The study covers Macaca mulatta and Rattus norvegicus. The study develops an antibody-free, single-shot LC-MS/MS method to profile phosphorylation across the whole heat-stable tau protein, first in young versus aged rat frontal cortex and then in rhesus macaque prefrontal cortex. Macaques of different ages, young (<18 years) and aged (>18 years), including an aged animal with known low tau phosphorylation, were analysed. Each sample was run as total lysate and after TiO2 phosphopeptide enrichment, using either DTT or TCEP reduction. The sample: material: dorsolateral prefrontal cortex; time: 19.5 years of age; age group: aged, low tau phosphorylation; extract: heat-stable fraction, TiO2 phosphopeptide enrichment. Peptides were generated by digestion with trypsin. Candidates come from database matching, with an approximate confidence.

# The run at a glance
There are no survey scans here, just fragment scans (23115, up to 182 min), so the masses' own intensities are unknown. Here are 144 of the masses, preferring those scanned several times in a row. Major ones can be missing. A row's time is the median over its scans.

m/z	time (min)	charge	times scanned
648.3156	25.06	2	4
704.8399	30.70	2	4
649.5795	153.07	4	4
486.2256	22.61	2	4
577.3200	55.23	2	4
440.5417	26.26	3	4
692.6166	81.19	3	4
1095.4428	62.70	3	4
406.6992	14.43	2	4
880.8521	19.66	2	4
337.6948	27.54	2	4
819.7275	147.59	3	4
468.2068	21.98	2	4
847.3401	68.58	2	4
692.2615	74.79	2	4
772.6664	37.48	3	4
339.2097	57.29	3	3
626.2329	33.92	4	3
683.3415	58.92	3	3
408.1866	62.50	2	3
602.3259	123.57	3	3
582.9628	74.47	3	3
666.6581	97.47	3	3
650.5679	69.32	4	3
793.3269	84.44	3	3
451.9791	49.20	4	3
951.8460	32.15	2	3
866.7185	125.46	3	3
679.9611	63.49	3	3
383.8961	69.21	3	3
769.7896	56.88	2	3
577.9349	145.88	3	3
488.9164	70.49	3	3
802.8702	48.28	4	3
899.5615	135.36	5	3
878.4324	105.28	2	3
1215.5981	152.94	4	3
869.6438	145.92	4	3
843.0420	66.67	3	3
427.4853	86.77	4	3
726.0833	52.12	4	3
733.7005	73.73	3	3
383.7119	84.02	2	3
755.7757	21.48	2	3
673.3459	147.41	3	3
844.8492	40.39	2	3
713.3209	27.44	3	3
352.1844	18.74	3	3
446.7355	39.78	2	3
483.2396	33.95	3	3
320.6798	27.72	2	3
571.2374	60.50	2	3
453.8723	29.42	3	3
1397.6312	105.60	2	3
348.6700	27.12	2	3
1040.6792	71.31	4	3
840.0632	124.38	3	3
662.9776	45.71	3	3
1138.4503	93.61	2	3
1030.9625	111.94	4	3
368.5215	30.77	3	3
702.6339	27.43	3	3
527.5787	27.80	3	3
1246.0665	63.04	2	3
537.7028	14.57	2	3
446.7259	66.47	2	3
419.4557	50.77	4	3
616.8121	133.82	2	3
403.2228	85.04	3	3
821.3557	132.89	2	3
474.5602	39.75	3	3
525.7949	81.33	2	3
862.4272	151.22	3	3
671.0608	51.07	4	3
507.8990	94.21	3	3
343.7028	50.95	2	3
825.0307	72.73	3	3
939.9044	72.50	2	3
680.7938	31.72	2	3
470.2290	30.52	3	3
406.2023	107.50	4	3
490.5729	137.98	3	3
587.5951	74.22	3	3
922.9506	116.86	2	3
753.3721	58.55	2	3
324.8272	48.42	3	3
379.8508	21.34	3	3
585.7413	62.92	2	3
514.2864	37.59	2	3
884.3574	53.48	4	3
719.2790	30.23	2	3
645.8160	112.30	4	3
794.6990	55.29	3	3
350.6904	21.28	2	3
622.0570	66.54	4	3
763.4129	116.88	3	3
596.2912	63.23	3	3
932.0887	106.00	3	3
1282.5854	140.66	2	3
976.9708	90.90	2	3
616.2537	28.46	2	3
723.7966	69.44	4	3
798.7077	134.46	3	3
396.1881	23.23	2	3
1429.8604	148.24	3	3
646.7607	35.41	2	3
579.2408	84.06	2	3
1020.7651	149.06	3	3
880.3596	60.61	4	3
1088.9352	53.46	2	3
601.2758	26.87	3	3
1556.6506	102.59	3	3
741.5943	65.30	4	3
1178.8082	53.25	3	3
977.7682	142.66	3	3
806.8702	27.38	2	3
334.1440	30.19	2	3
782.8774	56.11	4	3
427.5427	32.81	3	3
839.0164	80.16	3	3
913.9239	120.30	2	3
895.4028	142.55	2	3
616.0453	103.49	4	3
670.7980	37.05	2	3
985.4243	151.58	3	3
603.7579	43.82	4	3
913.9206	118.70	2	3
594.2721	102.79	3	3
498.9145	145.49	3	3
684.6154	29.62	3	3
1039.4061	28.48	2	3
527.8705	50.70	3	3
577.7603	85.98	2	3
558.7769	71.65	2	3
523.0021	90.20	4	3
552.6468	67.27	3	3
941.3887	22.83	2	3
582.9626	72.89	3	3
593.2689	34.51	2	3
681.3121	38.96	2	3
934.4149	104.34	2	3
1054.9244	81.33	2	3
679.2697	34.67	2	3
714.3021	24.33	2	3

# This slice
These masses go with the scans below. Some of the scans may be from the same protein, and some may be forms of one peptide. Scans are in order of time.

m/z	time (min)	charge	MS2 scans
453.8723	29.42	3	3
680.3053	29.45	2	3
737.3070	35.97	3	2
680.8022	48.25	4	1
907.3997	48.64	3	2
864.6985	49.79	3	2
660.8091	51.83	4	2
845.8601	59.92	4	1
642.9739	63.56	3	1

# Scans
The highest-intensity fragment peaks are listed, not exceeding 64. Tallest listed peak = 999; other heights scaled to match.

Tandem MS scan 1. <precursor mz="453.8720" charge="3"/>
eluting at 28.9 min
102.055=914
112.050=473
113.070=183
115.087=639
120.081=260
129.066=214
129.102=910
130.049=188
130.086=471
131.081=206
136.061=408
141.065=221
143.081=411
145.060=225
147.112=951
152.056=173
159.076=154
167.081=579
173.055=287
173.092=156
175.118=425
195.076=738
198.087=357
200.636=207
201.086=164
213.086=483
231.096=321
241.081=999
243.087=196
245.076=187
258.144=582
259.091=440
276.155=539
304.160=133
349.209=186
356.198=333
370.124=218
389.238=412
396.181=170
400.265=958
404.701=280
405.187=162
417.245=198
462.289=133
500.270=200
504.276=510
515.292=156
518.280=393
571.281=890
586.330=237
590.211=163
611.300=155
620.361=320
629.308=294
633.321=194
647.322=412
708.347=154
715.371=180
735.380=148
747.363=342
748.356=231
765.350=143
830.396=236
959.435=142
Peak identities: imm E at 102.055, a2 at 115.087, b2 at 143.081, y1 at 175.118, y3++ at 200.636, y3 at 400.265, y4 at 515.292, y5 at 586.330, y6 at 715.371, y7 at 830.396, y8 at 959.435
Likeliest peptide: AAEEEDEADPKR
Match confidence: 0.99
Protein: Parathymosin (EGK_03287, G7N5T6)

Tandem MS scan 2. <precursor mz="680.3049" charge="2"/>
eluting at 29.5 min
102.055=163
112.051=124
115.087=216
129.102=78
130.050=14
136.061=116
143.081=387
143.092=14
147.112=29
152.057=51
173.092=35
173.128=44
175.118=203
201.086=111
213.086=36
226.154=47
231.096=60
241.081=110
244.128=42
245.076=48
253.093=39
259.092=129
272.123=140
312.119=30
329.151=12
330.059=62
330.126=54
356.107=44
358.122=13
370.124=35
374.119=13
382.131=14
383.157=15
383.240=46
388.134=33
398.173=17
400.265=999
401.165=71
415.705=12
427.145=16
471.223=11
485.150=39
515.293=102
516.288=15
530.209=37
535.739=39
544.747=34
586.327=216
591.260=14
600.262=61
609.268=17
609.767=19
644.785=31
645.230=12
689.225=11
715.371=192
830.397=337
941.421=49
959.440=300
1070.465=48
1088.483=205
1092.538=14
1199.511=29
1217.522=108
Same neutral mass as scan 1, in a different charge state. Shared peaks include that scan's b2, y1, y3, y4, y5, y6, y7 and y8.
Peak identities: imm E at 102.055, a2 at 115.087, b2 at 143.081, internal AE-CO at 173.092, y1 at 175.118, internal AE at 201.086, internal DP at 213.086, internal PK at 226.154, internal EE-CO at 231.096, internal EE-H2O at 241.081, a3 at 244.128, internal ED at 245.076, internal EE at 259.092, b3 at 272.123, internal AEE-H2O at 312.119, internal AEE at 330.126, internal EED-H2O at 356.107, internal EEE-H2O at 370.124, internal EED at 374.119, b4-H2O at 383.157, y3-NH3 at 383.240, internal EEE at 388.134, y3 at 400.265, b4 at 401.165, y7++ at 415.705, y8-H2O++ at 471.223, y4 at 515.293, b5 at 530.209, y9-H2O++ at 535.739, y9++ at 544.747, y5 at 586.327, y10-H2O++ at 600.262, y10++ at 609.268, y10++ iso1 at 609.767, y11++ at 644.785, b6 at 645.230, y6 at 715.371, y7 at 830.397, y8-H2O at 941.421, y8 at 959.440, y9-H2O at 1070.465, y9 at 1088.483, y10-H2O at 1199.511, y10 at 1217.522
Likeliest peptide: AAEEEDEADPKR
Match confidence: 0.99
Protein: Parathymosin (EGK_03287, G7N5T6)

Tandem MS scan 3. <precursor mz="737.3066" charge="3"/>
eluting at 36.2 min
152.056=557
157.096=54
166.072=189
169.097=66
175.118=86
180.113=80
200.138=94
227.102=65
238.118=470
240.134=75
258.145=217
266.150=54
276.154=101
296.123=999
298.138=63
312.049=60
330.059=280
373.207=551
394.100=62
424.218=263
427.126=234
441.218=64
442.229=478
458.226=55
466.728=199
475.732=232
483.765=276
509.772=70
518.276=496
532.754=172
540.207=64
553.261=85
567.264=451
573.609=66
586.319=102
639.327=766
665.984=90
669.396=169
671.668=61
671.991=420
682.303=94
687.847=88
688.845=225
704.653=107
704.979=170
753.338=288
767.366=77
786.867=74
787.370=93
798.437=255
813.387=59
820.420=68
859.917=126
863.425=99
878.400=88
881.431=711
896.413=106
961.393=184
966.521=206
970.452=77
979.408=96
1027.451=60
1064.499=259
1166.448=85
Peak identities: -
Likeliest peptide: unidentified

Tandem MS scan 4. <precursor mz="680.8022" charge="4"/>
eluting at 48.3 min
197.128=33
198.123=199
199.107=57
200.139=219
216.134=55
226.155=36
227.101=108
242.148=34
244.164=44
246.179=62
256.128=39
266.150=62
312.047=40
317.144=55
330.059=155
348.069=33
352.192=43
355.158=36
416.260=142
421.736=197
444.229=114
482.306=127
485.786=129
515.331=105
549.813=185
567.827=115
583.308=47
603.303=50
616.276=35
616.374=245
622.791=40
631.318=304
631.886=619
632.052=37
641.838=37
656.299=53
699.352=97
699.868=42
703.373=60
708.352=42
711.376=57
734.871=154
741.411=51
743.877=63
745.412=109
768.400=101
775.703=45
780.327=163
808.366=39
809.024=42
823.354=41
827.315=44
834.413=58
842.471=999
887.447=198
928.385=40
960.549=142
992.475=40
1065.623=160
Peak identities: internal SK-H2O at 198.123, internal PE-CO at 199.107, b2 at 200.139, internal SK at 216.134, internal KP at 226.155, internal PE at 227.101, internal AVA at 242.148, y4 at 416.260, y8++ at 421.736, y9++ at 485.786, y5 at 515.331, y11++ at 549.813, y6 at 616.374, y13-H3PO4++ at 641.838, p-H3PO4++++ at 656.299, y14-H3PO4++ at 699.352, y15-H3PO4++ at 734.871, y7 at 745.412, y8 at 842.471, b10-H3PO4 at 928.385
Likeliest peptide: KAPS[Phospho]ASDSDSKADS[Phospho]DGAKPETVAVAR
Match confidence: 0.25
Runners-up: KAPSAS[Phospho]DSDSKADS[Phospho]DGAKPETVAVAR [0.20]; KAPSASDS[Phospho]DSKADS[Phospho]DGAKPETVAVAR [0.20]; KAPSASDSDS[Phospho]KADS[Phospho]DGAKPETVAVAR [0.15]
Same sequence; the site is what is uncertain.
Protein: Hepatoma-derived growth factor-related protein 2 (HDGFRP2, I0FH21), if the peptide is right

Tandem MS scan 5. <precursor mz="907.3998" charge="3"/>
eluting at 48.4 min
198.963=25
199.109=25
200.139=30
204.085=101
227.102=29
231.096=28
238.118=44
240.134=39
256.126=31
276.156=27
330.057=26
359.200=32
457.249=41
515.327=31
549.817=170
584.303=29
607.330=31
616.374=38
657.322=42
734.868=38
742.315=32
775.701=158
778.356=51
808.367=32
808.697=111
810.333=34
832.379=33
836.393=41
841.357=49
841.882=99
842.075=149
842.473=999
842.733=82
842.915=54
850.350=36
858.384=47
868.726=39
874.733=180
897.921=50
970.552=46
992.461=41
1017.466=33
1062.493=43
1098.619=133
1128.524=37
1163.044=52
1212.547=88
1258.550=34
Peak identities: internal PE-CO at 199.109, b2 at 200.139, internal PE at 227.102, internal ET at 231.096, internal APS-H2O at 238.118, internal APS at 256.126, y5 at 515.327, y11++ at 549.817, y12++ at 607.330, y6 at 616.374, b7 at 657.322, y15-H3PO4++ at 734.868, b9-H3PO4 at 841.357, y8 at 842.473, p-H3PO4+++ at 874.733, y9 at 970.552, y11 at 1098.619
Likeliest peptide: KAPSASDS[Phospho]DSKADS[Phospho]DGAKPETVAVAR
Match confidence: 0.30
Runners-up: KAPS[Phospho]ASDSDSKADS[Phospho]DGAKPETVAVAR [0.20]; KAPSAS[Phospho]DSDSKADS[Phospho]DGAKPETVAVAR [0.15]; KAPSASDS[Phospho]DS[Phospho]KADSDGAKPETVAVAR [0.10]
Same sequence; the site is what is uncertain.
Protein: Hepatoma-derived growth factor-related protein 2 (HDGFRP2, I0FH21), if the peptide is right

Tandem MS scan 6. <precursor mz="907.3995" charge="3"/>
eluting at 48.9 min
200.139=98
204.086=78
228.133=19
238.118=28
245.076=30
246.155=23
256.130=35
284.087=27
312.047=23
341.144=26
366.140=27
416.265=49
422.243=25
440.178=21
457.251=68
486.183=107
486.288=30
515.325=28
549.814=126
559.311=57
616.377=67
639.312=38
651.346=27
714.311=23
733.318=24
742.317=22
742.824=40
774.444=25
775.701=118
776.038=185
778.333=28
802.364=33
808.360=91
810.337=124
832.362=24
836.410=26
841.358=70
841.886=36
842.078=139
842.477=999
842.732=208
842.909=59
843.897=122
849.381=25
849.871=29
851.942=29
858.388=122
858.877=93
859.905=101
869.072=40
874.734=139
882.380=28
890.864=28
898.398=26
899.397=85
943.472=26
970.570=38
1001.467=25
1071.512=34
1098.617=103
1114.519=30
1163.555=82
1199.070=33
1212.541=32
Peak identities: b2 at 200.139, y2 at 246.155, y4 at 416.265, y5 at 515.325, y11++ at 549.814, y6 at 616.377, b7-H3PO4 at 639.312, b9-H3PO4 at 841.358, y8 at 842.477, p-H3PO4+++ at 874.734, b18-H3PO4++ at 890.864, y19-H3PO4++ at 943.472, y9 at 970.570, y11 at 1098.617
Likeliest peptide: KAPS[Phospho]ASDSDSKADS[Phospho]DGAKPETVAVAR
Match confidence: 0.25
Runners-up: KAPSAS[Phospho]DSDSKADS[Phospho]DGAKPETVAVAR [0.25]; KAPS[Phospho]ASDSDS[Phospho]KADSDGAKPETVAVAR [0.15]; KAPSAS[Phospho]DSDS[Phospho]KADSDGAKPETVAVAR [0.15]
Same sequence; the site is what is uncertain.
Protein: Hepatoma-derived growth factor-related protein 2 (HDGFRP2, I0FH21), if the peptide is right

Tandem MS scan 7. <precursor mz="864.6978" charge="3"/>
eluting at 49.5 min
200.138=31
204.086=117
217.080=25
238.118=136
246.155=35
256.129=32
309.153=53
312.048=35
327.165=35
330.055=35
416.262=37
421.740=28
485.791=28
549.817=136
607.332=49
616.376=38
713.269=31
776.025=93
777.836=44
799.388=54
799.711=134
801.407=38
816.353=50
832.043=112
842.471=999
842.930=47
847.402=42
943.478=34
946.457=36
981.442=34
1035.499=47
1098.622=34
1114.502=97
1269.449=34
Peak identities: internal KA at 200.138, b3-H2O at 238.118, y2 at 246.155, b3 at 256.129, b4-H2O at 309.153, b4 at 327.165, y4 at 416.262, y8++ at 421.740, y9++ at 485.791, y11++ at 549.817, y12++ at 607.332, y6 at 616.376, b8-H3PO4 at 713.269, p-H3PO4+++ at 832.043, y8 at 842.471, y11 at 1098.622
Likeliest peptide: APSAS[Phospho]DSDS[Phospho]KADSDGAKPETVAVAR
Match confidence: 0.25
Runners-up: APSAS[Phospho]DSDSKADS[Phospho]DGAKPETVAVAR [0.20]; APSASDS[Phospho]DS[Phospho]KADSDGAKPETVAVAR [0.15]; APSASDS[Phospho]DSKADS[Phospho]DGAKPETVAVAR [0.10]
Same sequence; the site is what is uncertain.
Protein: Hepatoma-derived growth factor-related protein 2 (HDGFRP2, I0FH21), if the peptide is right

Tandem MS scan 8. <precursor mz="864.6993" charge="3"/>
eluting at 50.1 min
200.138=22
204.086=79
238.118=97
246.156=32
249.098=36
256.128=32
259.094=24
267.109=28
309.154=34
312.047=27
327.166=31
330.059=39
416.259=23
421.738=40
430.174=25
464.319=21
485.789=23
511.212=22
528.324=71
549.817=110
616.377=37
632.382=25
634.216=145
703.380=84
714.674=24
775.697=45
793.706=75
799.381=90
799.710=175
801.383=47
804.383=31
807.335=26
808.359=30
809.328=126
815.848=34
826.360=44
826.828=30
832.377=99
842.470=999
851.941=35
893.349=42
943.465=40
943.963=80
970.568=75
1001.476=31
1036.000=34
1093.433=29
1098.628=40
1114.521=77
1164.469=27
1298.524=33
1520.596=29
Peak identities: internal KA at 200.138, b3-H2O at 238.118, y2 at 246.156, b3 at 256.128, b4-H2O at 309.154, b4 at 327.166, y4 at 416.259, y8++ at 421.738, y9++ at 485.789, b6-H3PO4 at 511.212, y11++ at 549.817, y6 at 616.377, b17-H3PO4++ at 826.828, y8 at 842.470, y19-H3PO4++ at 943.465, y19-H3PO4++ iso1 at 943.963, y9 at 970.568, y11 at 1098.628
Likeliest peptide: APSAS[Phospho]DS[Phospho]DSKADSDGAKPETVAVAR
Match confidence: 0.30
Runners-up: APSAS[Phospho]DSDSKADS[Phospho]DGAKPETVAVAR [0.25]; APSAS[Phospho]DSDS[Phospho]KADSDGAKPETVAVAR [0.25]
Same sequence; the site is what is uncertain.
Protein: Hepatoma-derived growth factor-related protein 2 (HDGFRP2, I0FH21), if the peptide is right

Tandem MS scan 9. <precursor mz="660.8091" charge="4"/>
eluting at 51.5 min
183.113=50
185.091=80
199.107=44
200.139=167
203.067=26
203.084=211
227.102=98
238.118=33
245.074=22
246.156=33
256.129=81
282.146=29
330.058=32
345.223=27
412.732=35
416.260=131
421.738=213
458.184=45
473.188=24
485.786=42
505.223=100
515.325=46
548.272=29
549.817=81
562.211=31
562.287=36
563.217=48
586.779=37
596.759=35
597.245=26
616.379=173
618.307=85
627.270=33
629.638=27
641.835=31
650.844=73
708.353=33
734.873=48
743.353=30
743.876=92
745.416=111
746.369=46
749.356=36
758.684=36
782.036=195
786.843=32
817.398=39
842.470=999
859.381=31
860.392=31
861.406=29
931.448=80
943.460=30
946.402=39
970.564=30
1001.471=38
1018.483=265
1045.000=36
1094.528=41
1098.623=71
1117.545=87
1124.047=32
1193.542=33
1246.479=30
Peak identities: b2-NH3 at 183.113, internal PS at 185.091, internal PE-CO at 199.107, b2 at 200.139, internal SD at 203.067, internal PE at 227.102, internal APS-H2O at 238.118, y2 at 246.156, internal APS at 256.129, y3 at 345.223, y8-H2O++ at 412.732, y4 at 416.260, y8++ at 421.738, internal PSASD at 458.184, y9++ at 485.786, y5 at 515.325, y11++ at 549.817, y6 at 616.379, y13-H2O++ at 641.835, y13++ at 650.844, y14++ at 708.353, y15-H2O++ at 734.873, y15++ at 743.876, y7 at 745.416, b17-H3PO4++ at 786.843, y8 at 842.470, b9 at 859.381, b9 iso1 at 860.392, y19-H3PO4++ at 943.460, y9 at 970.564, y11 at 1098.623
Likeliest peptide: KAPSASDSDS[Phospho]KADSDGAKPETVAVAR
Match confidence: 0.70
Runners-up: KAPSASDSDSKADS[Phospho]DGAKPETVAVAR [0.10]; KAPSASDS[Phospho]DSKADSDGAKPETVAVAR [0.10]
Same sequence; the site is what is uncertain.
Protein: Hepatoma-derived growth factor-related protein 2 (HDGFRP2, I0FH21)

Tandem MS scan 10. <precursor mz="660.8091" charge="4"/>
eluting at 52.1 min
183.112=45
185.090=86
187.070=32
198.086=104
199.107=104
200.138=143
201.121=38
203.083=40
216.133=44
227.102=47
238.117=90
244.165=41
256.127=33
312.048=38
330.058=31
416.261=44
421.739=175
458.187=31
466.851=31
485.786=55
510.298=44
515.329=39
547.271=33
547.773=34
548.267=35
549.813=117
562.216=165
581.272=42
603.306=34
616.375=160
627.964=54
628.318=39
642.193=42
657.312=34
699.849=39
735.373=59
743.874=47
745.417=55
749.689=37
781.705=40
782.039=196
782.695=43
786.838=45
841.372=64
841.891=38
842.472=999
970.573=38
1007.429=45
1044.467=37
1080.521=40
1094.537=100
Peak identities: b2-NH3 at 183.112, internal PS at 185.090, internal AD at 187.070, internal PE-CO at 199.107, b2 at 200.138, internal TV at 201.121, internal SK at 216.133, internal PE at 227.102, internal APS-H2O at 238.117, internal APS at 256.127, y4 at 416.261, y8++ at 421.739, internal PSASD at 458.187, y9++ at 485.786, y5 at 515.329, y11++ at 549.813, y6 at 616.375, b7 at 657.312, y14-NH3++ at 699.849, y15++ at 743.874, y7 at 745.417, b17-H3PO4++ at 786.838, b9-H3PO4 at 841.372, y8 at 842.472, y9 at 970.573
Likeliest peptide: KAPSASDS[Phospho]DSKADSDGAKPETVAVAR
Match confidence: 0.50
Runners-up: KAPSASDSDS[Phospho]KADSDGAKPETVAVAR [0.15]; KAPS[Phospho]ASDSDSKADSDGAKPETVAVAR [0.10]; KAPSAS[Phospho]DSDSKADSDGAKPETVAVAR [0.10]
Same sequence; the site is what is uncertain.
Protein: Hepatoma-derived growth factor-related protein 2 (HDGFRP2, I0FH21)

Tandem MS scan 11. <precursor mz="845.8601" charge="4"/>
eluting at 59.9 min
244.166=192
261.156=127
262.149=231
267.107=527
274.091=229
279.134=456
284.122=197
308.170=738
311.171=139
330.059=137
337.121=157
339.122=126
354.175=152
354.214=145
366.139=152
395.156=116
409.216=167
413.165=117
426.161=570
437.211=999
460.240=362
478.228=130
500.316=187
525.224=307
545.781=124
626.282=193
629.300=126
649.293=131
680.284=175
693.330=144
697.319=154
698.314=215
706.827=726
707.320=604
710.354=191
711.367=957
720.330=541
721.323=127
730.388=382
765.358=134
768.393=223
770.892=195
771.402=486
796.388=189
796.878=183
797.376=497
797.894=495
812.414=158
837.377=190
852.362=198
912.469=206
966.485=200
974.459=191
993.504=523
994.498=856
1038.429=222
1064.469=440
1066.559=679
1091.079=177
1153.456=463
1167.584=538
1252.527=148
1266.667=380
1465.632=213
Peak identities: y2 at 262.149, internal PDA at 284.122, b3 at 308.170, a4 at 409.216, internal EPDA at 413.165, b4 at 437.211, y4 at 478.228, b6 at 649.293, y6 at 680.284, b7 at 720.330, y8 at 852.362, y10 at 1038.429, y11 at 1153.456, y12 at 1252.527
Likeliest peptide: VAHEPDAPPEDKES[Phospho]ESEAKVDGETASDSESR isolated at M+2
Match confidence: 0.45
Runners-up: VAHEPDAPPEDKESES[Phospho]EAKVDGETASDSESR isolated at M+2 [0.40]
Same sequence; the site is what is uncertain.
Protein: Phosphatidate cytidylyltransferase (CDS2, G7N2W9)

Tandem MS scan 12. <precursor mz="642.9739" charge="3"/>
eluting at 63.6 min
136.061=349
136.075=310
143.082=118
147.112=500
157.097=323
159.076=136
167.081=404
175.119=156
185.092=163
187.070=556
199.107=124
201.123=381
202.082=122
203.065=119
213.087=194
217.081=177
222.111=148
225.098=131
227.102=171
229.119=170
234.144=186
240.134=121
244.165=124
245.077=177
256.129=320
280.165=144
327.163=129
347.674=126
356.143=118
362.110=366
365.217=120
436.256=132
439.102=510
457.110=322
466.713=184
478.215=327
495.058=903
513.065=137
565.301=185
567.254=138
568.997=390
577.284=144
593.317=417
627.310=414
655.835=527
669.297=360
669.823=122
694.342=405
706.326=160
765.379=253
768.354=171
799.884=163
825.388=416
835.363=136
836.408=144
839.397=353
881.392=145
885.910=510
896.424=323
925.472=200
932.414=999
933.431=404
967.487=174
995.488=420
Peak identities: y1 at 147.112, b2 at 157.097, y2 at 234.144, internal PEE at 356.143, y8++ at 466.713, y4 at 478.215, y5 at 577.284, y6 at 706.326, y15++ at 799.884, b9 at 825.388, y7 at 835.363, y17++ at 885.910, y8 at 932.414, a11 at 967.487, b11 at 995.488
Likeliest peptide: GVGN[Deamidated]GRAPDVAPEEVDESK
Match confidence: 0.95
Protein: Protein phosphatase 1 regulatory subunit 9B (PPP1R9B, F7G993)

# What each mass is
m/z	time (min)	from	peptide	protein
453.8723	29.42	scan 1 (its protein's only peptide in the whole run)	AAEEEDEADPKR	Parathymosin (G7N5T6) (rests on one peptide)
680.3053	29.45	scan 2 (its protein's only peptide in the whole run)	AAEEEDEADPKR	Parathymosin (G7N5T6) (rests on one peptide)
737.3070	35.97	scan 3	unknown	-
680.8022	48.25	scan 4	KAPS[Phospho]ASDSDSKADS[Phospho]DGAKPETVAVAR (only a guess)	HDGFRP2, if the peptide is right
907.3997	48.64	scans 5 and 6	KAPSASDS[Phospho]DSKADS[Phospho]DGAKPETVAVAR (only a guess)	HDGFRP2, if the peptide is right
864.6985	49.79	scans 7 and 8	APSAS[Phospho]DS[Phospho]DSKADSDGAKPETVAVAR (only a guess)	HDGFRP2, if the peptide is right
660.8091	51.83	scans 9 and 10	KAPSASDSDS[Phospho]KADSDGAKPETVAVAR (site uncertain)	HDGFRP2
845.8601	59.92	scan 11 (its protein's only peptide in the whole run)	VAHEPDAPPEDKES[Phospho]ESEAKVDGETASDSESR isolated at M+2 (site uncertain)	CDS2 (rests on one peptide)
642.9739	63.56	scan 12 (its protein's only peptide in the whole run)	GVGN[Deamidated]GRAPDVAPEEVDESK	PPP1R9B (rests on one peptide)